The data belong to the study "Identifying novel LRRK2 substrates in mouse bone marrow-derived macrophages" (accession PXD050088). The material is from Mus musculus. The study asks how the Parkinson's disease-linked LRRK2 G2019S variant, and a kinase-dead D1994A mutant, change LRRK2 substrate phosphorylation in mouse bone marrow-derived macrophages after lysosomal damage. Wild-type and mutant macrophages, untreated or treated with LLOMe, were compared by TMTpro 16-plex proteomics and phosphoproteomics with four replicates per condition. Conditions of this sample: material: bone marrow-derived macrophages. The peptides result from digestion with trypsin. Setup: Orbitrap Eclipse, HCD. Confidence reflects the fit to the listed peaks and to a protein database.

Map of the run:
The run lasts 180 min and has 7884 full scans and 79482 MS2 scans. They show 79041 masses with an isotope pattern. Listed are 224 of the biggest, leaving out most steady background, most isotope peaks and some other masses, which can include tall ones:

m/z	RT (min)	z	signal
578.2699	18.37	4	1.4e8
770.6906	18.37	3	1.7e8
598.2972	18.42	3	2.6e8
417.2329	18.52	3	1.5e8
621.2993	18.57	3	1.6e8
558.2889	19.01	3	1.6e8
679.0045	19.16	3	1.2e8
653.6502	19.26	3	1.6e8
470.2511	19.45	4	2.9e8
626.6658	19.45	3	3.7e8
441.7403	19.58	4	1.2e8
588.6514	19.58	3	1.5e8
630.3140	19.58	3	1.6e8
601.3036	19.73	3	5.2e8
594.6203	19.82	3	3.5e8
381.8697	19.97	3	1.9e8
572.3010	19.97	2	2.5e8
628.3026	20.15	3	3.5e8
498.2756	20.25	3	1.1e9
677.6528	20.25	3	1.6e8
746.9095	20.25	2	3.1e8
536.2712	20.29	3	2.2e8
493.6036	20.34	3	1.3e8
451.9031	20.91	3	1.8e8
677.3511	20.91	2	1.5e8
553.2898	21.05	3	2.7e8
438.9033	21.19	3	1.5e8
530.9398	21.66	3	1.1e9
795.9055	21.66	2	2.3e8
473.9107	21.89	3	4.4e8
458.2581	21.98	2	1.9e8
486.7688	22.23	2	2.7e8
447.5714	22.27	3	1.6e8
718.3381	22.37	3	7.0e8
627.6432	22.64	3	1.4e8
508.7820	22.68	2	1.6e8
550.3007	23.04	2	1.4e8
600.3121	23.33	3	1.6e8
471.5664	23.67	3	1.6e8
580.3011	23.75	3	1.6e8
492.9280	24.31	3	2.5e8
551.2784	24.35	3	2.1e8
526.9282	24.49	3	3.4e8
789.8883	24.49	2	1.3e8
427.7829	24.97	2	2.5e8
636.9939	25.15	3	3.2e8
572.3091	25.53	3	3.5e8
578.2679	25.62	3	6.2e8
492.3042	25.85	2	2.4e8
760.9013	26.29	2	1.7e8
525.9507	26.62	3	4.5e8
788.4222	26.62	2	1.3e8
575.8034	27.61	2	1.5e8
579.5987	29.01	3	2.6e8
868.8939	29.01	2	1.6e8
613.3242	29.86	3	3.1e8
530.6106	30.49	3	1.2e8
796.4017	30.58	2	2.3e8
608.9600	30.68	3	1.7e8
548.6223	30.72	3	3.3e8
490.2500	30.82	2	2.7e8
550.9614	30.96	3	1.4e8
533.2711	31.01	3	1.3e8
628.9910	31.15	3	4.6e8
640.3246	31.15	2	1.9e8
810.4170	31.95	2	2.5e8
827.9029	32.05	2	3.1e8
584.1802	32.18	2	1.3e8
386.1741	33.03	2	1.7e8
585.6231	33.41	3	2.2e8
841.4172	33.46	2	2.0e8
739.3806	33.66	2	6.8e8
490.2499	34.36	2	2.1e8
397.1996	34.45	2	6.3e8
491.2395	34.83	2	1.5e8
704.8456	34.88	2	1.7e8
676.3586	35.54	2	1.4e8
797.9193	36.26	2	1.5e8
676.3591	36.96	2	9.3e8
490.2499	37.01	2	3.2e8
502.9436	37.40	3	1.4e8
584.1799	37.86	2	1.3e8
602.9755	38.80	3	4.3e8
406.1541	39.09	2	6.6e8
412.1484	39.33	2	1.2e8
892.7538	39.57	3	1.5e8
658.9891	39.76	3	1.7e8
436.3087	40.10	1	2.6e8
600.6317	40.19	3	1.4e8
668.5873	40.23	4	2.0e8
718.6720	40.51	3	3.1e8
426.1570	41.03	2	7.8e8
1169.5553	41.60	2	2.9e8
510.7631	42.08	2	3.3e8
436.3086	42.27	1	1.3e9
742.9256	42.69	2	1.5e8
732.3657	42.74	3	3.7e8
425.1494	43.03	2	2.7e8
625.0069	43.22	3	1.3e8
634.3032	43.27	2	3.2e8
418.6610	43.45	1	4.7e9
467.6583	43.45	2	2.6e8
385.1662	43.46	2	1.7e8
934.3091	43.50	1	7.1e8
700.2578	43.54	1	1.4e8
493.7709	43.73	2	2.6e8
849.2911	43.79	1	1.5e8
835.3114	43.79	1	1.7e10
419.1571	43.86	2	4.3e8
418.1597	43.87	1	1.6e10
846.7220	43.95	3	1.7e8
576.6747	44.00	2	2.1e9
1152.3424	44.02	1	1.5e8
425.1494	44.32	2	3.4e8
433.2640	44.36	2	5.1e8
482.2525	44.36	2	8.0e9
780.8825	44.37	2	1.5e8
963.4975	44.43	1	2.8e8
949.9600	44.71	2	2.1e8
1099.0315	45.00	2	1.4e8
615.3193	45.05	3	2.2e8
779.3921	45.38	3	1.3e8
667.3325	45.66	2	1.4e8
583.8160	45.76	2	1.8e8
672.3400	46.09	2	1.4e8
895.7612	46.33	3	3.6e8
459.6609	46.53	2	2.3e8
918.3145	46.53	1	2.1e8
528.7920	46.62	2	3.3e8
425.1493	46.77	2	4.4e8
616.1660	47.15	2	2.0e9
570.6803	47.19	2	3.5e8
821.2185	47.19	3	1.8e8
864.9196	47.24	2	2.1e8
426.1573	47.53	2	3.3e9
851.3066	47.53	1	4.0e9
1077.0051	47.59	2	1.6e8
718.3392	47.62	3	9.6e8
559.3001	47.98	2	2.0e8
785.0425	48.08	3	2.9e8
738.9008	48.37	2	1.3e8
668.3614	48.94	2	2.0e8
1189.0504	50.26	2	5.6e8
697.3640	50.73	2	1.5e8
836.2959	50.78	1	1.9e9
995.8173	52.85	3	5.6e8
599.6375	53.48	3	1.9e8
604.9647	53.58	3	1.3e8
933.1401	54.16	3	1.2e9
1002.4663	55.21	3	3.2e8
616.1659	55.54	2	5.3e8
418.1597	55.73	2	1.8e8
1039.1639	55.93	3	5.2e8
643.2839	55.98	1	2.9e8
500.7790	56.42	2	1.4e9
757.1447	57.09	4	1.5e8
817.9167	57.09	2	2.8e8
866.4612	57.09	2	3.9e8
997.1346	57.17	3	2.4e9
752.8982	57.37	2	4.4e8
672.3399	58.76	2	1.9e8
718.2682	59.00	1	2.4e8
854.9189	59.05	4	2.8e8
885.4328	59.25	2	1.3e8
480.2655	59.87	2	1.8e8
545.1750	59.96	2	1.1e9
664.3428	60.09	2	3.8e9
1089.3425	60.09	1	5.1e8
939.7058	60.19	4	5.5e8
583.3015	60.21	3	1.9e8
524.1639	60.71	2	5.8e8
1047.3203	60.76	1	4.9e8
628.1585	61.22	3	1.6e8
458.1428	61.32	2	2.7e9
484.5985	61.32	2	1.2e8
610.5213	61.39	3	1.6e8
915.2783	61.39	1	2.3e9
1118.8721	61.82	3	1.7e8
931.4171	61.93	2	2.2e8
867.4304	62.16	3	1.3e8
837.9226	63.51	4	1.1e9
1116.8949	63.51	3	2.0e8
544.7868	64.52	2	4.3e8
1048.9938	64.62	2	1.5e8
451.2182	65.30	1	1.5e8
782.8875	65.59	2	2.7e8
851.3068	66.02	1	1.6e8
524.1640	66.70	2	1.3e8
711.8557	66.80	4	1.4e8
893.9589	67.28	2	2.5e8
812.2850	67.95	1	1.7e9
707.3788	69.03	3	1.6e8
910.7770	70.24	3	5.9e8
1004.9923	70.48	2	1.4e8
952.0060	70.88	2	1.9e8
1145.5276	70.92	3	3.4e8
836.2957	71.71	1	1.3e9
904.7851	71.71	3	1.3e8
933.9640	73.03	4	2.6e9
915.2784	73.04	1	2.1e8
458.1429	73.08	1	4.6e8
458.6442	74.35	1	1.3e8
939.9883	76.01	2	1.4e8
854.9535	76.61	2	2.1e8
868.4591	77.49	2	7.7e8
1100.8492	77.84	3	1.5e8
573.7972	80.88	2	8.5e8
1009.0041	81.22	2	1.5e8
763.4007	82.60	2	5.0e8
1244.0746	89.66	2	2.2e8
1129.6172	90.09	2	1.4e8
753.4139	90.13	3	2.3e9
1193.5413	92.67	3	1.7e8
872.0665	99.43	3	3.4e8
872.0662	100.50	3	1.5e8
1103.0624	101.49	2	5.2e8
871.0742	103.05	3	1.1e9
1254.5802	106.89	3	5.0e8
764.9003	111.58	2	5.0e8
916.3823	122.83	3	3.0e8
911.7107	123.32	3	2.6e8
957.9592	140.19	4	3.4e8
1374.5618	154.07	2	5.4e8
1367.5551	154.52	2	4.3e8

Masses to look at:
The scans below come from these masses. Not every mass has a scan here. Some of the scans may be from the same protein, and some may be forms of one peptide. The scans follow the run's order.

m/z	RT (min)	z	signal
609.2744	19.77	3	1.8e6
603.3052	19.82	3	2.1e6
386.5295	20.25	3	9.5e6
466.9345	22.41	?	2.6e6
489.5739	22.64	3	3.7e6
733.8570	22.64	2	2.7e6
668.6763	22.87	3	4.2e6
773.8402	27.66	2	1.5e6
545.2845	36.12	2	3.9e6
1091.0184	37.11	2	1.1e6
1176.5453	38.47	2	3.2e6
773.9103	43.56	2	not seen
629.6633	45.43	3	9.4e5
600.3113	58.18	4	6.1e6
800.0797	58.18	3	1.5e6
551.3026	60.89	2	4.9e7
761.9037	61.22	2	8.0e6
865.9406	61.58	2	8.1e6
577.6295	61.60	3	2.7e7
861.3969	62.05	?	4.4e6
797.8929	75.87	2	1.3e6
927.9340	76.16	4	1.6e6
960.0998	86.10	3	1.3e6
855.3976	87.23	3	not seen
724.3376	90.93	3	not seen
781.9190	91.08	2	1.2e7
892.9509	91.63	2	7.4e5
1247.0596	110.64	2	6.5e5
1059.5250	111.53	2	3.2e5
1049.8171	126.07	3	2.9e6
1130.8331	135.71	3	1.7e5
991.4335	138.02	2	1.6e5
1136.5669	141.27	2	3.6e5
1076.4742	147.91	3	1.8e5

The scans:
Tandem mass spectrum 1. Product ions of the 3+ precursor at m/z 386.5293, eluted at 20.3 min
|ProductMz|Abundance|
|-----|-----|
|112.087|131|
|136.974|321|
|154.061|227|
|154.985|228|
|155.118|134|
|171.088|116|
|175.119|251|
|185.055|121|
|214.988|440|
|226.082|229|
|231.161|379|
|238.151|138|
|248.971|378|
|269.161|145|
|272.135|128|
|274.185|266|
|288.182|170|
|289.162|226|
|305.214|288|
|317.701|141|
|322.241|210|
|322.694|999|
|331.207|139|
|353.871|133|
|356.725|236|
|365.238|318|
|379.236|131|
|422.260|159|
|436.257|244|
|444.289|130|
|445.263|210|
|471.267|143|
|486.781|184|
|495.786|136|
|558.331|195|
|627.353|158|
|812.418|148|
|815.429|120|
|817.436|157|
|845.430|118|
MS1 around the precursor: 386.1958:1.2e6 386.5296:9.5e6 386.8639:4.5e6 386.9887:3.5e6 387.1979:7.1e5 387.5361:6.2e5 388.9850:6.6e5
Possible peptides:
* [+304.2071]-RNSGPS[+79.9663]R, probability 0.45
* [+304.2071]-RNS[+79.9663]PSGR, probability 0.10
* none of these, probability 0.45
The evidence is split between these peptides.
Identified fragments for the first candidate:
322.694 b_3-H2O++
231.161 b_1++
305.214 cleaved tag
175.119 y_1+
558.331 b_2-NH3+
288.182 b_2++
353.871 prec-H3PO4+++
112.087 immonium R-NH3

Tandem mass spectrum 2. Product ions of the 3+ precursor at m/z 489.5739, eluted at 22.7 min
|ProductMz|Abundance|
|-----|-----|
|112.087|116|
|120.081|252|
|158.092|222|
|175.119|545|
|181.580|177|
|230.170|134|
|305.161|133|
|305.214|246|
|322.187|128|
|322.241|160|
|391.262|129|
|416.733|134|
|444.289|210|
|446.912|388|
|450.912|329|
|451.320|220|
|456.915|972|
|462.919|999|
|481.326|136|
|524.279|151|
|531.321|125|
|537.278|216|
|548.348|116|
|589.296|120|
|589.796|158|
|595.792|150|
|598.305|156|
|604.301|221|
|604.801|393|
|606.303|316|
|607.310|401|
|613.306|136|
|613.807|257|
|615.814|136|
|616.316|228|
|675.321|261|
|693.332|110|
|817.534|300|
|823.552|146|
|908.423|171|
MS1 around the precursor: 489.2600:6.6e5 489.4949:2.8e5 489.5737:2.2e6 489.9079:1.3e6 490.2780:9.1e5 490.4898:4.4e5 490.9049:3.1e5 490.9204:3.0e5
Possible peptides:
* [+304.2071]-RSQSS[+79.9663]SQFR, probability 0.95
Identified fragments:
456.915 prec-H3PO4+++
175.119 y_1+
606.303 y_5-H3PO4+
120.081 immonium F
305.214 cleaved tag
158.092 y_1-NH3+
537.278 y_4+
908.423 y_8-H3PO4+
524.279 b_7-H3PO4++
416.733 b_5-H3PO4++
305.161 y_2-NH3+
322.187 y_2+
531.321 b_2-NH3+
548.348 b_2+
112.087 immonium R-NH3
693.332 y_6-H3PO4+

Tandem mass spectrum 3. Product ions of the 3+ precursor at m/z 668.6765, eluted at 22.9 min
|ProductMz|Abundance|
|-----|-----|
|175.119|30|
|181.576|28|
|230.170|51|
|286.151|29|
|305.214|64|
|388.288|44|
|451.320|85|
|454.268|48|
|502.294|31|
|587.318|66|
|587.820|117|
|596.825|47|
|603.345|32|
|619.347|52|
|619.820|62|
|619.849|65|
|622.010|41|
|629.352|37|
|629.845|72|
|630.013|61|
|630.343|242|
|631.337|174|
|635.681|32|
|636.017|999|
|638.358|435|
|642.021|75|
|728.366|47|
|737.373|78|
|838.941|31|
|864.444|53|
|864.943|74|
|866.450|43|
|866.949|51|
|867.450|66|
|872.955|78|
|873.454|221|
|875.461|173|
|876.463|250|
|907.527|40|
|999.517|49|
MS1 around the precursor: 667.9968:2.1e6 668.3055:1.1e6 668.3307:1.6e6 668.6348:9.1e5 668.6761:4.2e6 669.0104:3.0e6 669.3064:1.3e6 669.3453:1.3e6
Possible peptides:
* [+304.2071]-AGS[+79.9663]EPRDEGGGRK[+304.2071], probability 0.90
Identified fragments:
636.017 prec-H3PO4+++
638.358 y_9++
631.337 b_4-H3PO4+
451.320 y_1+
629.845 y_9-NH3++
305.214 cleaved tag
999.517 b_7-H3PO4+
454.268 y_6++
728.366 b_12-H3PO4++
907.527 y_6+
629.352 y_9-H2O++
502.294 b_3-H3PO4+

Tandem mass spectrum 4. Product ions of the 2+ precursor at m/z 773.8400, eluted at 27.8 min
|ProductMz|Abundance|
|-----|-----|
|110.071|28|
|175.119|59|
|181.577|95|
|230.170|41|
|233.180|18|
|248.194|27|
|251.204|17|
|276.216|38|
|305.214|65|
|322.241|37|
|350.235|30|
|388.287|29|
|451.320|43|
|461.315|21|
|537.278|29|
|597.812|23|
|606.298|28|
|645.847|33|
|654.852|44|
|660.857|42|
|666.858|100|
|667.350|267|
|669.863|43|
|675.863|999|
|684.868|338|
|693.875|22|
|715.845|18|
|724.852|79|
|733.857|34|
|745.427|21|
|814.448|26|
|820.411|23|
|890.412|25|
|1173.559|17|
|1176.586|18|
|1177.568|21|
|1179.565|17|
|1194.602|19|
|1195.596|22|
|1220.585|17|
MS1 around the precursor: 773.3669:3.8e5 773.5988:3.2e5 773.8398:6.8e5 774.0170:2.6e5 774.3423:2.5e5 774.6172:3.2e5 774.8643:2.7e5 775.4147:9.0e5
Possible peptides:
* [+304.2071]-RS[+79.9663]QSS[+79.9663]SQFR, probability 0.50
* [+304.2071]-RSQS[+79.9663]S[+79.9663]SQFR, probability 0.35
* none of these, probability 0.15
The fragments leave the site open.
Identified fragments for the first candidate:
724.852 prec-H3PO4++
305.214 cleaved tag
175.119 y_1+
537.278 y_4+
606.298 y_5-H3PO4+
461.315 b_1+
745.427 b_4-H3PO4+

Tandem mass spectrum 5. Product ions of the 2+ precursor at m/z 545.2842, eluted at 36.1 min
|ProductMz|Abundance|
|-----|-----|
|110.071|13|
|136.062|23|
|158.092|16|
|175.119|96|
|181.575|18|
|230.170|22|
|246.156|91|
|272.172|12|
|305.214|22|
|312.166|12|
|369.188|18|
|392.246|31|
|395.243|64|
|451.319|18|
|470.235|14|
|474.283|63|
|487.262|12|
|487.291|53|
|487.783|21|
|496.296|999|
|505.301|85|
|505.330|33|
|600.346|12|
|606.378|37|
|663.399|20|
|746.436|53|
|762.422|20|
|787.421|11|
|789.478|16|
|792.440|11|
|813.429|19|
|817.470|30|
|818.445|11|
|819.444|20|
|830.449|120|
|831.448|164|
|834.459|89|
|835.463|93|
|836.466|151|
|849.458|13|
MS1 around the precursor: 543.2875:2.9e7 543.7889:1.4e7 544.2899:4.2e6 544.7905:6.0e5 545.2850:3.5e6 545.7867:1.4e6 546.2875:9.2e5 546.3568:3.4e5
Possible peptides:
* [+304.2071]-SLTGT[+79.9663]AR, probability 0.90
Identified fragments:
496.296 prec-H3PO4++
175.119 y_1+
246.156 y_2+
746.436 b_5-H3PO4+
606.378 b_3+
505.330 b_2+
392.246 b_1+
817.470 b_6-H3PO4+
305.214 cleaved tag
663.399 b_4+
158.092 y_1-NH3+
487.262 y_5-H3PO4+
600.346 y_6-H3PO4+

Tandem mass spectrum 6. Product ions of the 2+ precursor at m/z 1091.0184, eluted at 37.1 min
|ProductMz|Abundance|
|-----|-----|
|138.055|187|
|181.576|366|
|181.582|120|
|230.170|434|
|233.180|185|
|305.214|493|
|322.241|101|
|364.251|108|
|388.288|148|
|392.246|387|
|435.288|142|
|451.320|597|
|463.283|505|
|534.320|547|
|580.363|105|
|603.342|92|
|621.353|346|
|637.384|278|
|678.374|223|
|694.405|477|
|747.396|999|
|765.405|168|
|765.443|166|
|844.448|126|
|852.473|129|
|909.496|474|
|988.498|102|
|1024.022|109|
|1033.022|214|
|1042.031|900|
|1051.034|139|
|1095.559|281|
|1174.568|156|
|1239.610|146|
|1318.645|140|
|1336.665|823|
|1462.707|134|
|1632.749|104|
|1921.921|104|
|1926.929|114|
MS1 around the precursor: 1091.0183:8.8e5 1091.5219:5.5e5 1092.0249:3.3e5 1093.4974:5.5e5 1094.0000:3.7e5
Possible peptides:
* [+304.2071]-SAASGS[+79.9663]PGSGEGSAGGEK[+304.2071], probability 0.90
* [+304.2071]-SAASGSPGS[+79.9663]GEGSAGGEK[+304.2071], probability 0.05
The fragments leave the site open.
Identified fragments for the first candidate:
747.396 b_6-H3PO4+
1042.031 prec-H3PO4++
1336.665 y_12+
451.320 y_1+
534.320 b_3+
463.283 b_2+
305.214 cleaved tag
694.405 y_4+
909.496 y_7+
392.246 b_1+
621.353 b_4+
1095.559 y_9+
637.384 y_3+
678.374 b_5+
765.443 y_5+
1174.568 b_11-H3PO4+
1239.610 y_11+
435.288 a_2+
1462.707 y_14-H3PO4+
852.473 y_6+
844.448 b_7-H3PO4+
364.251 a_1+
580.363 y_2+
1632.749 b_17-H3PO4+
988.498 b_9-H3PO4+
603.342 b_4-H2O+

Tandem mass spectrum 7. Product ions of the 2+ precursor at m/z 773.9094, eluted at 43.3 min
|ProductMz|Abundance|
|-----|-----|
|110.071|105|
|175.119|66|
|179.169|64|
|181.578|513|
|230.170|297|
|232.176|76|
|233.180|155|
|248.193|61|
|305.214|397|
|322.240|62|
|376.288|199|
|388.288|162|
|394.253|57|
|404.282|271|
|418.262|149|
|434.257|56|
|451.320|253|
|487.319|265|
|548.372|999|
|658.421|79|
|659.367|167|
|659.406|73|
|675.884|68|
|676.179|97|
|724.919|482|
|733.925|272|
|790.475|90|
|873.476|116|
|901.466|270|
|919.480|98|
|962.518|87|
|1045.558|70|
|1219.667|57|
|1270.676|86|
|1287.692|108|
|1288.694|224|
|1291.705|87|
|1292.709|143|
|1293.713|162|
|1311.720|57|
Possible peptides:
* [+304.2071]-VT[+79.9663]GDNQPK[+304.2071], probability 0.99
Identified fragments:
548.372 y_2+
724.919 prec-H3PO4++
305.214 cleaved tag
404.282 b_1+
901.466 b_6-H3PO4+
487.319 b_2-H3PO4+
451.320 y_1+
376.288 a_1+
659.367 b_4-H3PO4+
790.475 y_4+
962.518 y_6+
658.421 y_3-H2O+
659.406 y_3-NH3+
1045.558 y_7-H3PO4+

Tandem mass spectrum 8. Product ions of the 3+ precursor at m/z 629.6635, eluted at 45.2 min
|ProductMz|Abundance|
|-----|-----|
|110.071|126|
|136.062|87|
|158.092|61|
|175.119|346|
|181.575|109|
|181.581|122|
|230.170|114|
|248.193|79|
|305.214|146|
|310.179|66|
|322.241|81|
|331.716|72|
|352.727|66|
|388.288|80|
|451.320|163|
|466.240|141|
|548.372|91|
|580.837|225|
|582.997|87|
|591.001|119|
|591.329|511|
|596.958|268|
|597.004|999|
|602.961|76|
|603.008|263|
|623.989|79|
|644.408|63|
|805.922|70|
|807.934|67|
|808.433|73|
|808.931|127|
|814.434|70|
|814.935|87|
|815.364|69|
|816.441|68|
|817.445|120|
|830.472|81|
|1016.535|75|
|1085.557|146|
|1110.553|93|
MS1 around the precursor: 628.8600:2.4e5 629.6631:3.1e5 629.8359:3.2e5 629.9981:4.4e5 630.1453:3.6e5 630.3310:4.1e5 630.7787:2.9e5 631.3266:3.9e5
Possible peptides:
* [+304.2071]-RSRS[+79.9663]GEGEVSGLLR, probability 0.85
* none of these, probability 0.15
Identified fragments:
597.004 prec-H3PO4+++
175.119 y_1+
1085.557 y_11-H3PO4+
305.214 cleaved tag
830.472 y_8+
623.989 prec-NH3+++
1016.535 y_10+
352.727 b_3++
644.408 y_6+
158.092 y_1-NH3+

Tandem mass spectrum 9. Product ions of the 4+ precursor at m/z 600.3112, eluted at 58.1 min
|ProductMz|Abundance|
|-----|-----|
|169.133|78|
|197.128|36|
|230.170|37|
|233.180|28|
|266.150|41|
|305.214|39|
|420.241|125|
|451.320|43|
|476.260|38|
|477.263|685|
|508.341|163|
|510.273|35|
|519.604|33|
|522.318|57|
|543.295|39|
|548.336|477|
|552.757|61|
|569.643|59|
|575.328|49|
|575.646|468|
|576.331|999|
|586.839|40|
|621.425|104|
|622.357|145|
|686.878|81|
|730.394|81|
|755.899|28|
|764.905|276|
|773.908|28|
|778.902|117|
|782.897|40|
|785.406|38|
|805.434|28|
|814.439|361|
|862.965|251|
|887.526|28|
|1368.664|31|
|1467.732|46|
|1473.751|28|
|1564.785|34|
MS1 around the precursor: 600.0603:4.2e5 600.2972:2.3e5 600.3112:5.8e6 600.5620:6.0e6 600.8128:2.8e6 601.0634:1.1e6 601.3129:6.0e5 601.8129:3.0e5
Possible peptides:
* [+304.2071]-DGVPVS[+79.9663]SEAERHELGK[+304.2071], probability 0.90
* [+304.2071]-DGVPVSS[+79.9663]EAERHELGK[+304.2071], probability 0.10
The fragments leave the site open.
Identified fragments for the first candidate:
576.331 b_3+
477.263 b_2+
548.336 a_3+
814.439 y_12-H3PO4++
764.905 y_11-H3PO4++
862.965 y_13-H3PO4++
508.341 y_2+
622.357 y_8++
420.241 b_1+
621.425 y_3+
730.394 y_10++
686.878 y_9++
169.133 VP-CO internal
522.318 y_6++
451.320 y_1+
586.839 y_7++
305.214 cleaved tag
197.128 VP internal
887.526 y_5+

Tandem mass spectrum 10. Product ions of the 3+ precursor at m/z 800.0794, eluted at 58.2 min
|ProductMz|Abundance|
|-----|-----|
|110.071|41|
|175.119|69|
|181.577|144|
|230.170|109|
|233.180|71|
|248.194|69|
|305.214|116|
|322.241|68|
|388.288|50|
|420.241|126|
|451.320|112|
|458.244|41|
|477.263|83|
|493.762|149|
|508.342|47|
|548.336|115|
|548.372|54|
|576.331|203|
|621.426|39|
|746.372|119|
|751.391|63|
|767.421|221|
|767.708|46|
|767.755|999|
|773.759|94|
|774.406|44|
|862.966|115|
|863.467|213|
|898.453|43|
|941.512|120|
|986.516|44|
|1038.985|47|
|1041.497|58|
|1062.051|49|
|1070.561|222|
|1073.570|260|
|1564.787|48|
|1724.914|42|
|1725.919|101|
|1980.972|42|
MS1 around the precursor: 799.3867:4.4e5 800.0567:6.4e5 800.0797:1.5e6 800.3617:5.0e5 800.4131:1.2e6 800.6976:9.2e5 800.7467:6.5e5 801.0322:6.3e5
The same neutral mass as scan 9, at another charge and at about the same time. Recurring here: that scan's b_1+, b_2+, b_3+, y_1+, y_2+ and y_3+.
Possible peptides:
* [+304.2071]-DGVPVS[+79.9663]SEAERHELGK[+304.2071], probability 0.50
* [+304.2071]-DGVPVSS[+79.9663]EAERHELGK[+304.2071], probability 0.40
The fragments leave the site open.
Identified fragments for the first candidate:
767.421 prec-H3PO4+++
863.467 y_13-H3PO4++ isotope
576.331 b_3+
420.241 b_1+
305.214 cleaved tag
862.966 y_13-H3PO4++
548.336 a_3+
451.320 y_1+
477.263 b_2+
508.342 y_2+
1724.914 y_13-H3PO4+
110.071 immonium H
621.426 y_3+

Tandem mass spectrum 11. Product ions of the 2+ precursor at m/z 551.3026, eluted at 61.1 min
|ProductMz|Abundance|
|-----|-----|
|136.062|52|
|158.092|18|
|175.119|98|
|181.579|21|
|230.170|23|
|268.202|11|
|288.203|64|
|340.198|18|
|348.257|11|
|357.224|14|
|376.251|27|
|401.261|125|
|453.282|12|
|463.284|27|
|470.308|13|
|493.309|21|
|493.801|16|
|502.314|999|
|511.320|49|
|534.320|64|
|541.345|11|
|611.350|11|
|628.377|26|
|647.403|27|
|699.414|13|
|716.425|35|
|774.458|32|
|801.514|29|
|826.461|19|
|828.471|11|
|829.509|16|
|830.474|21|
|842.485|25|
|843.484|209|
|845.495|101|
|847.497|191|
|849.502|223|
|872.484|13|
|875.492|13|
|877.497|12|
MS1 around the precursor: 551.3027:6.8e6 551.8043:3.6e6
Possible peptides:
* [+304.2071]-ASAIS[+79.9663]IR, probability 0.90
* [+304.2071]-ASAIS[+79.9663]LR, probability 0.10
I/L variants: identical fragment masses.
Identified fragments for the first candidate:
502.314 prec-H3PO4++
175.119 y_1+
288.203 y_2+
534.320 b_3+
716.425 b_5-H3PO4+
647.403 b_4+
463.284 b_2+
376.251 b_1+
628.377 y_6-H3PO4+
158.092 y_1-NH3+
829.509 b_6-H3PO4+
357.224 y_3-H3PO4+
470.308 y_4-H3PO4+
348.257 a_1+
541.345 y_5-H3PO4+

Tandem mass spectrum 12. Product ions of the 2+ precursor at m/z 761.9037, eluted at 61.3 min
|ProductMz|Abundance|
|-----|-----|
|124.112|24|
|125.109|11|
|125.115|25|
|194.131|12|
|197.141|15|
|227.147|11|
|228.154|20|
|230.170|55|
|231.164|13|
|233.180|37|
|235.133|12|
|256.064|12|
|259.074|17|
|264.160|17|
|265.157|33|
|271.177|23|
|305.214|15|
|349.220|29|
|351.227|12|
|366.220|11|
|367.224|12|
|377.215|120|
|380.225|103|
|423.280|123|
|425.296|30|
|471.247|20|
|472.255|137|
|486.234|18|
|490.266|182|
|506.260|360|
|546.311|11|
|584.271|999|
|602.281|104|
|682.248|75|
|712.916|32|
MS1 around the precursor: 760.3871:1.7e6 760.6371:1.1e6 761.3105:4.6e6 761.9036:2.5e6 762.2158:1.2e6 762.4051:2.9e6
Possible peptides:
* [+304.2071]-SLEAAS[+79.9663]EK[+304.2071], probability 0.40
* [+304.2071]-S[+79.9663]LEAASEK[+304.2071], probability 0.20
* none of these, probability 0.40
The fragments leave the site open.
Identified fragments for the first candidate:
712.916 prec-H3PO4++
305.214 cleaved tag

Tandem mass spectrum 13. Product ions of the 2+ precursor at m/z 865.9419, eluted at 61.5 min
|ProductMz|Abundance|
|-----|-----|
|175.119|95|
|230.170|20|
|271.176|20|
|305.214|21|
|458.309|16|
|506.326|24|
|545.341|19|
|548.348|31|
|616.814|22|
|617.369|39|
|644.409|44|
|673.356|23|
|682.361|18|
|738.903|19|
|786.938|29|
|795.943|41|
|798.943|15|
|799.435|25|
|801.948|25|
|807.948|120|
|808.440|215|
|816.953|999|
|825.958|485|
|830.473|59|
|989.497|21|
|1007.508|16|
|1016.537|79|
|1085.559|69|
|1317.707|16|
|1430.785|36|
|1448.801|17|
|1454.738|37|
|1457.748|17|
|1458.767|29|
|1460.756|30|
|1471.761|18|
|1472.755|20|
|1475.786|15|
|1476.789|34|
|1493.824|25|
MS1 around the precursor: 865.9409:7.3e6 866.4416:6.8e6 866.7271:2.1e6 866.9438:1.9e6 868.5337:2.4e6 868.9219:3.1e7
Relative to scan 8, the neutral mass is about 156.10 Da lighter. Shared peaks include that scan's y_1+, y_6+, y_8+ and y_10+.
Possible peptides:
* [+304.2071]-SRS[+79.9663]GEGEVSGLLR, probability 0.98
Identified fragments:
816.953 prec-H3PO4++
175.119 y_1+
1016.537 y_10+
1085.559 y_11-H3PO4+
830.473 y_8+
644.409 y_6+
617.369 b_3-H3PO4+
548.348 b_2+
673.356 b_11-H3PO4++
616.814 b_10-H3PO4++
305.214 cleaved tag
989.497 b_7-H3PO4+
271.176 y_2-NH3+
545.341 y_5+
458.309 y_4+

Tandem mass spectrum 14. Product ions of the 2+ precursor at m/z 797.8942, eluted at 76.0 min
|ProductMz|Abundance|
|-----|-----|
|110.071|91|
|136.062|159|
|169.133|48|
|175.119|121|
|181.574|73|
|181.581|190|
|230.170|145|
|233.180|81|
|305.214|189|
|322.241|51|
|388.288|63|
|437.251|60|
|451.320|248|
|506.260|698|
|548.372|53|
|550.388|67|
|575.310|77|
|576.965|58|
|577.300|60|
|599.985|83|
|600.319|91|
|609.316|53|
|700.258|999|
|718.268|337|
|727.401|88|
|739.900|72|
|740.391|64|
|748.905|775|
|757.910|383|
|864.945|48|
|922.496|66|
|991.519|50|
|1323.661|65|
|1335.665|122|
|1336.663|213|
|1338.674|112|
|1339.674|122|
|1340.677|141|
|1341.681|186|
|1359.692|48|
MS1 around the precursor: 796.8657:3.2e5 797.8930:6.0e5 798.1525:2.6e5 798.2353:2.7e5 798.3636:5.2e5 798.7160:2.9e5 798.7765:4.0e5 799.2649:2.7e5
Possible peptides:
* [+304.2071]-SNS[+79.9663]ISVGEVYR, probability 0.70
* [+304.2071]-S[+79.9663]NSISVGEVYR, probability 0.15
The fragments leave the site open.
Identified fragments for the first candidate:
748.905 prec-H3PO4++
305.214 cleaved tag
175.119 y_1+
575.310 b_3-H3PO4+
922.496 y_8+
437.251 y_3+
991.519 y_9-H3PO4+

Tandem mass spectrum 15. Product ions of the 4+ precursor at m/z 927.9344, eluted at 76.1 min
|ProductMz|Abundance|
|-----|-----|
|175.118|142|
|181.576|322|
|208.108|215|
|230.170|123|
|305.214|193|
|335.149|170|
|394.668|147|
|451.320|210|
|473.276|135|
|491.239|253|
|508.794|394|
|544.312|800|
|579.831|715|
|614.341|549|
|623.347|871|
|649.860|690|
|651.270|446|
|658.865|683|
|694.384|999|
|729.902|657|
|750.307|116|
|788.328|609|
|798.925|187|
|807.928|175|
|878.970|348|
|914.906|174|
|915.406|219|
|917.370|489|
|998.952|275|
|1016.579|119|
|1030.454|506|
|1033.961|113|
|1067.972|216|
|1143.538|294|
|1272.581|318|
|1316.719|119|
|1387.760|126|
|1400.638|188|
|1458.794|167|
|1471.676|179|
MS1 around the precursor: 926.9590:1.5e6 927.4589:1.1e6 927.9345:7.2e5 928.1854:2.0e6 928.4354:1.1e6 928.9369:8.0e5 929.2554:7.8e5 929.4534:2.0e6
Possible peptides:
* [+304.2071]-RPAASSAAAASAAASS[+79.9663]PAGGGGEAQELLEHC[+57.0215]GVC[+57.0215]R, probability 0.95
Identified fragments:
694.384 b_13++
623.347 b_11++
544.312 b_9++
579.831 b_10++
649.860 b_12-H2O++
658.865 b_12++
729.902 b_14++
788.328 y_6+
614.341 b_11-H2O++
1030.454 y_8+
917.370 y_7+
651.270 y_5+
508.794 b_8++
1272.581 y_10+
1143.538 y_9+
998.952 y_19++
491.239 y_4+
915.406 y_17++ isotope
305.214 cleaved tag
1400.638 y_11+
1471.676 y_12+
807.928 b_16-H3PO4++
914.906 y_17++
335.149 y_2+
1458.794 b_14+
394.668 y_6++
175.118 y_1+
473.276 b_7++
1387.760 b_13+
1016.579 b_8+
1316.719 b_12+

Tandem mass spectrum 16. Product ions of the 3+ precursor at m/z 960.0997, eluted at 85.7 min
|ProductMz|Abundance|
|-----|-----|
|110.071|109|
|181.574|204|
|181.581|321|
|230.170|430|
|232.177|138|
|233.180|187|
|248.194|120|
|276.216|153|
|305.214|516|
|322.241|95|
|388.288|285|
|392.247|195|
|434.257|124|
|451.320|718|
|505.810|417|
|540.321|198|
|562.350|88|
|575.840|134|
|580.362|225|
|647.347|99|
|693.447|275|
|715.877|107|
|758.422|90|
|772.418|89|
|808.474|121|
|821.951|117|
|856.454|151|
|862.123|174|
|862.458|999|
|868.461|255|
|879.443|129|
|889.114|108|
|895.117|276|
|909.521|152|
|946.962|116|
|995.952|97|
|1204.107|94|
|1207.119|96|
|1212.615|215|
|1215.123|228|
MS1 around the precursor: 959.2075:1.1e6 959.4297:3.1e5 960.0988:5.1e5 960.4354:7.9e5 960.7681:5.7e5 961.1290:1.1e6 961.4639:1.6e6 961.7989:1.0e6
Possible peptides:
* [+304.2071]-SAK[+304.2071]DS[+79.9663]AS[+79.9663]S[+79.9663]EEETDLEK[+304.2071], probability 0.90
Identified fragments:
451.320 y_1+
305.214 cleaved tag
505.810 b_4++
693.447 y_3+
580.362 y_2+
540.321 b_5-H3PO4++
392.247 b_1+
909.521 y_5+
575.840 b_6-H3PO4++
808.474 y_4+
562.350 y_2-H2O+

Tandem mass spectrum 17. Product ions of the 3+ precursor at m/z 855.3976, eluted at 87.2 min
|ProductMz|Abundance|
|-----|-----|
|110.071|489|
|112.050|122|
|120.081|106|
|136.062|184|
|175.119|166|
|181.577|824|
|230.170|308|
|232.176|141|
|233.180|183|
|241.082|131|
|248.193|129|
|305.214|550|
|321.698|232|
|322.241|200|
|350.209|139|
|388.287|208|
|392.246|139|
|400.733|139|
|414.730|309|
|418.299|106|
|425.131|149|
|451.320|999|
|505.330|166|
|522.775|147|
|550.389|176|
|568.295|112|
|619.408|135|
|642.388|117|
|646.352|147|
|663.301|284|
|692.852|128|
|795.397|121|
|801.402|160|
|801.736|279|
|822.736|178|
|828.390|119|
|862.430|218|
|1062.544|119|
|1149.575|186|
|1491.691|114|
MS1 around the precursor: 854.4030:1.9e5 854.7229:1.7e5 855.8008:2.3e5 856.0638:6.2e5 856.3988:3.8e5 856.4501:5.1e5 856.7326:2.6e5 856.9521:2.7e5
Possible peptides:
* [+304.2071]-SLHGEFS[+79.9663]ASDSSLTDIQETR, probability 0.85
* [+304.2071]-SLHGEFSAS[+79.9663]DSSLTDIQETR, probability 0.10
The fragments leave the site open.
Identified fragments for the first candidate:
305.214 cleaved tag
110.071 immonium H
414.730 b_5++
321.698 b_3++
862.430 y_7+
1149.575 y_10+
822.736 prec-H3PO4+++
175.119 y_1+
505.330 b_2+
522.775 b_7-H3PO4++
646.352 y_5+
350.209 b_4++
392.246 b_1+
1062.544 y_9+
642.388 b_3+
1491.691 b_12-H3PO4+
120.081 immonium F

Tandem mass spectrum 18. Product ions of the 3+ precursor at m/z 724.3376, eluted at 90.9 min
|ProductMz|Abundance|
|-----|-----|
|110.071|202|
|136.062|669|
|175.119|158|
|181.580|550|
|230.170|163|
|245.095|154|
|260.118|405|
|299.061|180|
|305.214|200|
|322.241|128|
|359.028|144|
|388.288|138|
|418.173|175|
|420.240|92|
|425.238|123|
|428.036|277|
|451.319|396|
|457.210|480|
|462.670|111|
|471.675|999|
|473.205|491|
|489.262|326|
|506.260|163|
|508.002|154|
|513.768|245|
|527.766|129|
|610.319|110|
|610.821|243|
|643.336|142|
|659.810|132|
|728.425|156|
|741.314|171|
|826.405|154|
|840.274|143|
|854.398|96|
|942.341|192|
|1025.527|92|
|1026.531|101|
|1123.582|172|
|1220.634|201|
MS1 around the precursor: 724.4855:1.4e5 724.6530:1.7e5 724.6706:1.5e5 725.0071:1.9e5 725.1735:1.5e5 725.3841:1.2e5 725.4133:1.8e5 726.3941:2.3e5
Possible peptides:
* [+304.2071]-DS[+79.9663]PGIPPS[+79.9663]ANAHQLFR, probability 0.90
Identified fragments:
489.262 b_2-H3PO4+
110.071 immonium H
305.214 cleaved tag
741.314 b_4+
175.119 y_1+
826.405 a_5+
643.336 b_4-H3PO4+
610.319 y_11-H3PO4++
1026.531 y_9-H3PO4+ isotope
854.398 b_5+
420.240 b_1+
1025.527 y_9-H3PO4+

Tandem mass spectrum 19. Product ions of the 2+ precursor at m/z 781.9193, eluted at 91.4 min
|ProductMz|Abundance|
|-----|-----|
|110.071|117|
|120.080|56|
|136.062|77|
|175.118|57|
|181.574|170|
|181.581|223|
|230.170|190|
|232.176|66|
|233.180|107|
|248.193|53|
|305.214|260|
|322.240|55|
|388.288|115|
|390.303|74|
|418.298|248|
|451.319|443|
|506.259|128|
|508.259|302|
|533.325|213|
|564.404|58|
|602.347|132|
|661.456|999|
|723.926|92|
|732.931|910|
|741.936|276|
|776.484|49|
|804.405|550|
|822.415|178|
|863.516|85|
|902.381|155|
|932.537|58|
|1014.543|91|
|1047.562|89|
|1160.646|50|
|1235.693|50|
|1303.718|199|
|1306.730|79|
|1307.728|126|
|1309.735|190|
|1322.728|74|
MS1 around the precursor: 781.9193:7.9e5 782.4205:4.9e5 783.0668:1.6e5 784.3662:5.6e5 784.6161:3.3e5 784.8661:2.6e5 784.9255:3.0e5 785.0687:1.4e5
Possible peptides:
* [+304.2071]-LDS[+79.9663]SDPLK[+304.2071], probability 0.98
Identified fragments:
661.456 y_3+
732.931 prec-H3PO4++
804.405 b_5-H3PO4+
451.319 y_1+
305.214 cleaved tag
418.298 b_1+
533.325 b_2+
902.381 b_5+
602.347 b_3-H3PO4+
1014.543 b_7-H3PO4+
1047.562 y_7-H3PO4+
863.516 y_5+
390.303 a_1+
564.404 y_2+
932.537 y_6-H3PO4+
776.484 y_4+

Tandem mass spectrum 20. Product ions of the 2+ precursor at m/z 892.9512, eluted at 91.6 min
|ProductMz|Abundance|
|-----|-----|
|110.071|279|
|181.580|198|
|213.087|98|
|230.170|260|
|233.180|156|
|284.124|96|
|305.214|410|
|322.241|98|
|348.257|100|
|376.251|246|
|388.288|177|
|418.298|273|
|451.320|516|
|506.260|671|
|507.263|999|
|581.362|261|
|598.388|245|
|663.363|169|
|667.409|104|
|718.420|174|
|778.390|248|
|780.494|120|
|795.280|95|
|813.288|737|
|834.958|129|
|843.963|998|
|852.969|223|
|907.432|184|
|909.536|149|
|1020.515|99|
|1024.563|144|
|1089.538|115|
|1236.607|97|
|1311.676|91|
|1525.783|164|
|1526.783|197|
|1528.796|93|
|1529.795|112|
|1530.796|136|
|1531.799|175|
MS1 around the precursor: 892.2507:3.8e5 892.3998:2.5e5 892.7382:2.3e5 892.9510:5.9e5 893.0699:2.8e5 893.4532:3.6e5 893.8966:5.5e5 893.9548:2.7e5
Possible peptides:
* [+304.2071]-ATADDELS[+79.9663]FK[+304.2071], probability 0.99
Identified fragments:
843.963 prec-H3PO4++
451.320 y_1+
305.214 cleaved tag
581.362 y_2-NH3+
778.390 b_5+
376.251 b_1+
598.388 y_2+
907.432 b_6+
663.363 b_4+
909.536 y_5-H3PO4+
1024.563 y_6-H3PO4+
780.494 y_4-H3PO4+
1089.538 b_8-H3PO4+
667.409 y_3-H3PO4+
348.257 a_1+
1020.515 b_7+
1236.607 b_9-H3PO4+
1311.676 y_9-H3PO4+

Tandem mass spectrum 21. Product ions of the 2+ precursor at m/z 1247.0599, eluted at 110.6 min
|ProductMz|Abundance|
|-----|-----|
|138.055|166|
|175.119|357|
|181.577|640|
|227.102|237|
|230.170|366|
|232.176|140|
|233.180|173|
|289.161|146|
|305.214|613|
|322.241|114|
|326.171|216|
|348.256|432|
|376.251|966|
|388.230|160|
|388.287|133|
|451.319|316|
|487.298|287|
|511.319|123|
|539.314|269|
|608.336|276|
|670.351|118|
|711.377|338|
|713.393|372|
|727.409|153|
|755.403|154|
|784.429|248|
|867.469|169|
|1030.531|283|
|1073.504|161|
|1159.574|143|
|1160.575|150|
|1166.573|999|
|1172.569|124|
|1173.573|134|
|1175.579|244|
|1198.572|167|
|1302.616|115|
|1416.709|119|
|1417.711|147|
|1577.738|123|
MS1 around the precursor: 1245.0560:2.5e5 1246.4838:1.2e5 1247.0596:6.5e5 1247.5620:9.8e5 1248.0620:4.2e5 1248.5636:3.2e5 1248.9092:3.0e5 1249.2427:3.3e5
Possible peptides:
* [+304.2071]-AYS[+79.9663]FC[+57.0215]GTVEYM[+15.9949]APEVVNR, probability 0.95
Identified fragments:
376.251 b_1+
305.214 cleaved tag
348.256 a_1+
713.393 y_6+
175.119 y_1+
487.298 y_4+
1030.531 y_9-CH4SO+
608.336 b_3-H3PO4+
539.314 b_2+
784.429 y_7+
326.171 PEV internal
867.469 y_8-CH4SO+
1073.504 b_7-H3PO4+
388.230 y_3+
755.403 b_4-H3PO4+
1160.575 y_10-CH4SO+ isotope
1417.711 y_13-CH4SO+ isotope
289.161 y_2+
1159.574 y_10-CH4SO+
1173.573 b_8-H3PO4+ isotope
1172.569 b_8-H3PO4+
511.319 a_2+
1416.709 y_13-CH4SO+

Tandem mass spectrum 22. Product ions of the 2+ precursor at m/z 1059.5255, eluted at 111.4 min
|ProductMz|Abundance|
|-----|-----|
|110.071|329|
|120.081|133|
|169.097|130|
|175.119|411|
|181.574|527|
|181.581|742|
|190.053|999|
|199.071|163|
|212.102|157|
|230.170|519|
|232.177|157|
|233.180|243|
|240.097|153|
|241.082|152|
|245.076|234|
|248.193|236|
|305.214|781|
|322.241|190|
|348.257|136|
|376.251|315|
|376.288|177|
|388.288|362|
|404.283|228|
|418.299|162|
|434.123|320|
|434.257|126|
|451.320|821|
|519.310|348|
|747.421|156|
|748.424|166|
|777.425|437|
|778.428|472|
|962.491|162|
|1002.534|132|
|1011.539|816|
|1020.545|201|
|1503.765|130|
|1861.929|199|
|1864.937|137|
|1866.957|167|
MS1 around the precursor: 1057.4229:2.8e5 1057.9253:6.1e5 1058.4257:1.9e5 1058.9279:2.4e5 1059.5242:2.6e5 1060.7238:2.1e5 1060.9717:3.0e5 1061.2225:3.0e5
Possible peptides:
* [+304.2071]-VDVEALENS[+79.9663]PGATYIR, probability 0.90
Identified fragments:
305.214 cleaved tag
777.425 y_7+
175.119 y_1+
519.310 b_2+
404.283 b_1+
376.288 a_1+
747.421 b_4+

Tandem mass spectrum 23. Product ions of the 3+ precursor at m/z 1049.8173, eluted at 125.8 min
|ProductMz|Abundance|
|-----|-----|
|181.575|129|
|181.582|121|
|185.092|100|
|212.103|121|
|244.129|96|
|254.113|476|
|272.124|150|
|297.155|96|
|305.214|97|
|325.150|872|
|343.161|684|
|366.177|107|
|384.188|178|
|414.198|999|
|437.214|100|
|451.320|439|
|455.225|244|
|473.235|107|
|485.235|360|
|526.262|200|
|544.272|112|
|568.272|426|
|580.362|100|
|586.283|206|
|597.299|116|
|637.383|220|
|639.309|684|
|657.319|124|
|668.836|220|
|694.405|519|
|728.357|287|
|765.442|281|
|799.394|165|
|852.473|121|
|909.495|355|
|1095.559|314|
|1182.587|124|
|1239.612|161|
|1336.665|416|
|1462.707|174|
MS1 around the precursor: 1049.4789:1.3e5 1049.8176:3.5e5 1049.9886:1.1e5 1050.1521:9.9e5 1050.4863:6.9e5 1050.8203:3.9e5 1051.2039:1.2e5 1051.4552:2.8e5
Possible peptides:
* [+42.0106]-AASAAATAAASAATAASAASGS[+79.9663]PGSGEGSAGGEK[+304.2071], probability 0.45
* [+42.0106]-AASAAATAAAS[+79.9663]AATAASAASGSPGSGEGSAGGEK[+304.2071], probability 0.25
* [+42.0106]-AASAAATAAASAAT[+79.9663]AASAASGSPGSGEGSAGGEK[+304.2071], probability 0.10
* [+42.0106]-AASAAATAAASAATAAS[+79.9663]AASGSPGSGEGSAGGEK[+304.2071], probability 0.10
The fragments leave the site open.
Identified fragments for the first candidate:
414.198 b_5+
325.150 b_4-H2O+
639.309 b_8-H2O+
343.161 b_4+
694.405 y_4+
254.113 b_3-H2O+
451.320 y_1+
568.272 b_7-H2O+
1336.665 y_12+
485.235 b_6+
909.495 y_7+
1095.559 y_9+
728.357 b_9+
765.442 y_5+
637.383 y_3+
668.836 y_12++
586.283 b_7+
1462.707 y_14-H3PO4+
799.394 b_10+
1239.612 y_11+
272.124 b_3+
1182.587 y_10+
657.319 b_8+
852.473 y_6+
185.092 b_2+
580.362 y_2+
305.214 cleaved tag
244.129 a_3+

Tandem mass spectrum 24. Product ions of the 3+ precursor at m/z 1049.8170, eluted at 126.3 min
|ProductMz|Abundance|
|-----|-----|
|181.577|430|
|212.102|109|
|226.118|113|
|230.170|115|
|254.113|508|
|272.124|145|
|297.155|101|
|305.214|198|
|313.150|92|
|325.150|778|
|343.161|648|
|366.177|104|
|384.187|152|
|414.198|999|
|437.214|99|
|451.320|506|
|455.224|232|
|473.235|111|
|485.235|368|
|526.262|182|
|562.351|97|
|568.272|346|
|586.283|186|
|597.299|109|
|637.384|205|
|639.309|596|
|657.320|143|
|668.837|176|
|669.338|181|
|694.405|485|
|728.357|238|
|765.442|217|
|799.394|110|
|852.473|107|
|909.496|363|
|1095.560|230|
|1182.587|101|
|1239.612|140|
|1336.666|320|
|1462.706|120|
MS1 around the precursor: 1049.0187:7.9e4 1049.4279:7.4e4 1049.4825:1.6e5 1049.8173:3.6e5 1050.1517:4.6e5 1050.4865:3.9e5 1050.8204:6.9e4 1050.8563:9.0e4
Possible peptides:
* [+42.0106]-AASAAATAAASAATAASAASGS[+79.9663]PGSGEGSAGGEK[+304.2071], probability 0.45
* [+42.0106]-AASAAATAAAS[+79.9663]AATAASAASGSPGSGEGSAGGEK[+304.2071], probability 0.30
* [+42.0106]-AASAAATAAASAAT[+79.9663]AASAASGSPGSGEGSAGGEK[+304.2071], probability 0.10
* [+42.0106]-AASAAATAAASAATAAS[+79.9663]AASGSPGSGEGSAGGEK[+304.2071], probability 0.10
The fragments leave the site open.
Identified fragments for the first candidate:
414.198 b_5+
325.150 b_4-H2O+
343.161 b_4+
639.309 b_8-H2O+
254.113 b_3-H2O+
451.320 y_1+
694.405 y_4+
485.235 b_6+
909.496 y_7+
568.272 b_7-H2O+
1336.666 y_12+
728.357 b_9+
1095.560 y_9+
765.442 y_5+
637.384 y_3+
305.214 cleaved tag
586.283 b_7+
669.338 y_12++ isotope
668.837 y_12++
272.124 b_3+
657.320 b_8+
1239.612 y_11+
1462.706 y_14-H3PO4+
799.394 b_10+
852.473 y_6+
1182.587 y_10+
562.351 y_2-H2O+

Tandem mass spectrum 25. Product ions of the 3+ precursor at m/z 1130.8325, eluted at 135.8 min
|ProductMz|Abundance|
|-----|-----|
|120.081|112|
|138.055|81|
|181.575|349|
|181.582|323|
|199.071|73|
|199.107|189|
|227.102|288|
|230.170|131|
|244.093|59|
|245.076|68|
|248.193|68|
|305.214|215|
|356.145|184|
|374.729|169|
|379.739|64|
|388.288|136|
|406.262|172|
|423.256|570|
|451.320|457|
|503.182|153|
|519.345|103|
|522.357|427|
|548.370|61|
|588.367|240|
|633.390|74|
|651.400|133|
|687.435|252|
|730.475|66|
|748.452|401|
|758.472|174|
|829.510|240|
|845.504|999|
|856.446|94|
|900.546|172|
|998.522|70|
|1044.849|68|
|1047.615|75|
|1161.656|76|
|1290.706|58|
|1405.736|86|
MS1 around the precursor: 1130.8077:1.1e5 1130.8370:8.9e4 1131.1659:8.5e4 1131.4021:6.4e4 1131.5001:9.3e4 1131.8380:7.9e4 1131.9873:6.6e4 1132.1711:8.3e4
Possible peptides:
* [+304.2071]-TLS[+79.9663]VAAAFNEDEDS[+79.9663]EPEEM[+15.9949]PPEAK[+304.2071], probability 0.99
Identified fragments:
845.504 y_5+
423.256 y_5++
451.320 y_1+
522.357 y_2+
748.452 y_4+
227.102 EP internal
687.435 b_4-H3PO4+
829.510 b_6-H3PO4+
588.367 b_3-H3PO4+
305.214 cleaved tag
199.107 EP-CO internal
356.145 EPE internal
758.472 b_5-H3PO4+
900.546 b_7-H3PO4+
406.262 b_1+
374.729 y_4++
503.182 PEEM[+15.9949] internal
651.400 y_3+
120.081 immonium F
519.345 b_2+
856.446 b_5+
1405.736 b_11-H3PO4+
1161.656 b_9-H3PO4+
1047.615 b_8-H3PO4+
633.390 y_3-H2O+
998.522 b_7+
245.076 ED internal
244.093 NE internal
1290.706 b_10-H3PO4+

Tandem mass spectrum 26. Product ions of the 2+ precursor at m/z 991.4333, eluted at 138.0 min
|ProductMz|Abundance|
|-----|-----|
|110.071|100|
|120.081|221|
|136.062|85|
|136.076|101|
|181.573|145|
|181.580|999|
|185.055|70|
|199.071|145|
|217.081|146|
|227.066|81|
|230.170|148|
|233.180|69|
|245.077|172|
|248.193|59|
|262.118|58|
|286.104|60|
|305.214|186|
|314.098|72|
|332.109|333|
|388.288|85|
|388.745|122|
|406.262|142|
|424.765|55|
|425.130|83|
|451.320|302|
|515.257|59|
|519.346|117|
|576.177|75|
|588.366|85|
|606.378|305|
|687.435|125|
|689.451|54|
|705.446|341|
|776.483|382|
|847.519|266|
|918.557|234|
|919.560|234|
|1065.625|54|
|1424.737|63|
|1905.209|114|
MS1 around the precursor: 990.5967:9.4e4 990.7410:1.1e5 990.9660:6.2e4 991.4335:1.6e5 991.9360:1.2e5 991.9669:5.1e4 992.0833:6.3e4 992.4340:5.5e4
Possible peptides:
* [+304.2071]-TLSVAAAFNEDEDS[+79.9663]E, probability 0.99
Identified fragments:
776.483 b_5+
705.446 b_4+
332.109 y_3-H3PO4+
606.378 b_3+
847.519 b_6+
919.560 b_7+ isotope
918.557 b_7+
120.081 immonium F
305.214 cleaved tag
245.077 ED internal
217.081 y_2-H3PO4+
406.262 b_1+
687.435 b_4-H2O+
519.346 b_2+
588.366 b_3-H2O+
227.066 ED-H2O internal
576.177 y_5-H3PO4+
262.118 FN internal
1065.625 b_8+

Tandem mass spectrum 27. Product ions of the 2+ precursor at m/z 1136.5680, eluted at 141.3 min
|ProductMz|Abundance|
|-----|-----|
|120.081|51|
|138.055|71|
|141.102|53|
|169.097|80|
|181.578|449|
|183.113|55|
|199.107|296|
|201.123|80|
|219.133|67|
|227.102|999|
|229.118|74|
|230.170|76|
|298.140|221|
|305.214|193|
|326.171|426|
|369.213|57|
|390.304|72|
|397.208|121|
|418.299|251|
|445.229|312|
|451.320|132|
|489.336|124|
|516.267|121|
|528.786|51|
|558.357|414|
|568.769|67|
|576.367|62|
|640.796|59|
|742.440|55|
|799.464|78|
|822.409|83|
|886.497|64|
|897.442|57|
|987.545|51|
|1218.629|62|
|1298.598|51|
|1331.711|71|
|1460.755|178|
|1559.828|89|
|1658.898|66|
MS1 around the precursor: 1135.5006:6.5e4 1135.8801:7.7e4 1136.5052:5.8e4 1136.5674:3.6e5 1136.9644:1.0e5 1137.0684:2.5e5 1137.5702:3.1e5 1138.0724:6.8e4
Possible peptides:
* [+304.2071]-LAS[+79.9663]PSGSTSSGLEVVAPEVT, probability 0.90
* [+304.2071]-LASPS[+79.9663]GSTSSGLEVVAPEVT, probability 0.05
The fragments leave the site open.
Identified fragments for the first candidate:
326.171 PEV internal
558.357 b_3-H3PO4+
445.229 y_4+
418.299 b_1+
298.140 APE internal
305.214 cleaved tag
1460.755 b_13-H3PO4+
489.336 b_2+
516.267 y_5+
397.208 VAPE internal
1559.828 b_14-H3PO4+
822.409 b_5-H2O+
201.123 y_2-H2O+
799.464 b_6-H3PO4+
390.304 a_1+
1331.711 b_12-H3PO4+
219.133 y_2+
1658.898 b_15-H3PO4+
886.497 b_7-H3PO4+
1218.629 b_11-H3PO4+
897.442 b_6+
742.440 b_5-H3PO4+
987.545 b_8-H3PO4+
1298.598 b_11-H2O+

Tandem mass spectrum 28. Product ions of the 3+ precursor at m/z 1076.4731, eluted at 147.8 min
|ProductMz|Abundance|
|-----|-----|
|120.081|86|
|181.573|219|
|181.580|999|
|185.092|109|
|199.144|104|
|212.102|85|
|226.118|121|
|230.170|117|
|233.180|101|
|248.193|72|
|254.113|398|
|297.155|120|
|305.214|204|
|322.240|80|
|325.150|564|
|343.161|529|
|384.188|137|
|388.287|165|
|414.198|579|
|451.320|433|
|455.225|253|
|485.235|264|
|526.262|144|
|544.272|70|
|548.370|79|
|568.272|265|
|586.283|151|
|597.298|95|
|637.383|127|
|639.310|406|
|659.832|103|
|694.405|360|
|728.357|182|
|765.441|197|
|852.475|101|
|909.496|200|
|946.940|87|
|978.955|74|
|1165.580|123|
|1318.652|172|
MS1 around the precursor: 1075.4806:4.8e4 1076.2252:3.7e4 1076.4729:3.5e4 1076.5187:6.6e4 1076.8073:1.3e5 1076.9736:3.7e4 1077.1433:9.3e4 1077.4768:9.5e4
Possible peptides:
* [+42.0106]-AASAAATAAASAATAASAASGS[+79.9663]PGS[+79.9663]GEGSAGGEK[+304.2071], probability 0.35
* [+42.0106]-AASAAATAAAS[+79.9663]AATAASAASGSPGS[+79.9663]GEGSAGGEK[+304.2071], probability 0.30
* [+42.0106]-AASAAATAAASAAT[+79.9663]AASAASGSPGS[+79.9663]GEGSAGGEK[+304.2071], probability 0.05
* [+42.0106]-AASAAATAAASAATAAS[+79.9663]AASGSPGS[+79.9663]GEGSAGGEK[+304.2071], probability 0.05
* none of these, probability 0.25
The fragments leave the site open.
Identified fragments for the first candidate:
414.198 b_5+
325.150 b_4-H2O+
343.161 b_4+
451.320 y_1+
639.310 b_8-H2O+
254.113 b_3-H2O+
694.405 y_4+
568.272 b_7-H2O+
485.235 b_6+
305.214 cleaved tag
909.496 y_7+
765.441 y_5+
728.357 b_9+
1318.652 y_12-H3PO4+
586.283 b_7+
637.383 y_3+
185.092 b_2+
659.832 y_12-H3PO4++
852.475 y_6+

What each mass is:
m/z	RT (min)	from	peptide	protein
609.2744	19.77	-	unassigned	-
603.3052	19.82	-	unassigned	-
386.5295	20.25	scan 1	[+304.2071]-RNSGPS[+79.9663]R (only a guess)	-
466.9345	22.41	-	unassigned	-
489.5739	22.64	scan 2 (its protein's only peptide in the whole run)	[+304.2071]-RSQSS[+79.9663]SQFR	Ppp2r5e (rests on one peptide)
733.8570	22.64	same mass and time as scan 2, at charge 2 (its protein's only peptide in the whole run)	[+304.2071]-RSQSS[+79.9663]SQFR	Ppp2r5e (rests on one peptide)
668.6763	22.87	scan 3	[+304.2071]-AGS[+79.9663]EPRDEGGGRK[+304.2071]	Cxxc1
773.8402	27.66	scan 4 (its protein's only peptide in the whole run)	[+304.2071]-RS[+79.9663]QSS[+79.9663]SQFR (site uncertain)	Ppp2r5e (rests on one peptide)
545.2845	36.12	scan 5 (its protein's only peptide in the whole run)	[+304.2071]-SLTGT[+79.9663]AR	Csnk1g1 (or a close relative) (rests on one peptide)
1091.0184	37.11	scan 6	[+304.2071]-SAASGS[+79.9663]PGSGEGSAGGEK[+304.2071] (site uncertain)	Trim28
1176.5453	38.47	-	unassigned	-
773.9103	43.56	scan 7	[+304.2071]-VT[+79.9663]GDNQPK[+304.2071]	Srp72
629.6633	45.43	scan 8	[+304.2071]-RSRS[+79.9663]GEGEVSGLLR	Trim28
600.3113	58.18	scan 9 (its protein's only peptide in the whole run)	[+304.2071]-DGVPVS[+79.9663]SEAERHELGK[+304.2071] (site uncertain)	Ergic3 (rests on one peptide)
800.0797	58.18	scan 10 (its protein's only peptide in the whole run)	[+304.2071]-DGVPVS[+79.9663]SEAERHELGK[+304.2071] (site uncertain)	Ergic3 (rests on one peptide)
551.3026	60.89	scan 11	[+304.2071]-ASAIS[+79.9663]IR	Pcnp
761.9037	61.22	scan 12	[+304.2071]-SLEAAS[+79.9663]EK[+304.2071] (only a guess)	Tpm4, if the peptide is right
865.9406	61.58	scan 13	[+304.2071]-SRS[+79.9663]GEGEVSGLLR	Trim28
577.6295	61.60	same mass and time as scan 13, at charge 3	[+304.2071]-SRS[+79.9663]GEGEVSGLLR	Trim28
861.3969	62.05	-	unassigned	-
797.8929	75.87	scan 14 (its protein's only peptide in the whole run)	[+304.2071]-SNS[+79.9663]ISVGEVYR (site uncertain)	Lrrk2 (rests on one peptide)
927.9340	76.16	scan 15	[+304.2071]-RPAASSAAAASAAASS[+79.9663]PAGGGGEAQELLEHC[+57.0215]GVC[+57.0215]R	Trim28
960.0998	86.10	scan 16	[+304.2071]-SAK[+304.2071]DS[+79.9663]AS[+79.9663]S[+79.9663]EEETDLEK[+304.2071]	Esf1
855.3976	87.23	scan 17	[+304.2071]-SLHGEFS[+79.9663]ASDSSLTDIQETR (site uncertain)	Sipa1l1
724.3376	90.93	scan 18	[+304.2071]-DS[+79.9663]PGIPPS[+79.9663]ANAHQLFR	Rps6ka3
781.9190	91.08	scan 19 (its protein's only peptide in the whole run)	[+304.2071]-LDS[+79.9663]SDPLK[+304.2071]	Eps15 (rests on one peptide)
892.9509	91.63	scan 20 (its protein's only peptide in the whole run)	[+304.2071]-ATADDELS[+79.9663]FK[+304.2071]	Grb2 (rests on one peptide)
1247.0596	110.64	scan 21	[+304.2071]-AYS[+79.9663]FC[+57.0215]GTVEYM[+15.9949]APEVVNR	Rps6ka3 (or a close relative)
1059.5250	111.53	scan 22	[+304.2071]-VDVEALENS[+79.9663]PGATYIR	Srp72
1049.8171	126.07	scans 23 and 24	[+42.0106]-AASAAATAAASAATAASAASGS[+79.9663]PGSGEGSAGGEK[+304.2071] (site uncertain)	Trim28
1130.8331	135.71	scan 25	[+304.2071]-TLS[+79.9663]VAAAFNEDEDS[+79.9663]EPEEM[+15.9949]PPEAK[+304.2071]	Pcnp
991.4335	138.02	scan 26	[+304.2071]-TLSVAAAFNEDEDS[+79.9663]E	Pcnp
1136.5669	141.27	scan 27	[+304.2071]-LAS[+79.9663]PSGSTSSGLEVVAPEVT (site uncertain)	Trim28
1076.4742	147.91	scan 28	[+42.0106]-AASAAATAAASAATAASAASGS[+79.9663]PGS[+79.9663]GEGSAGGEK[+304.2071] (only a guess)	Trim28, if the peptide is right

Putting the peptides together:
- Scans 6, 8, 13, 15, 23, 24 and 27: 6 peptides of Transcription intermediary factor 1-beta (Trim28, Q62318). These scans cover residues 2-70, 470-483 and 592-611 of its 834 residues. Scan 28 may belong here too.
- Scans 7 and 22: 2 peptides of Signal recognition particle subunit SRP72 (Srp72, F8VQC1). These scans cover residues 516-531 and 537-544 of its 671 residues.
- Scans 11, 25 and 26: 3 peptides of PEST proteolytic signal-containing nuclear protein (Pcnp, Q6P8I4). These scans cover residues 83-89 and 106-129 of its 178 residues.
- Scans 18 and 21: 2 peptides of Ribosomal protein S6 kinase alpha-3 (Rps6ka3, P18654). These scans cover residues 225-242 and 368-383 of its 740 residues. 1 of the peptides could also come from a close relative.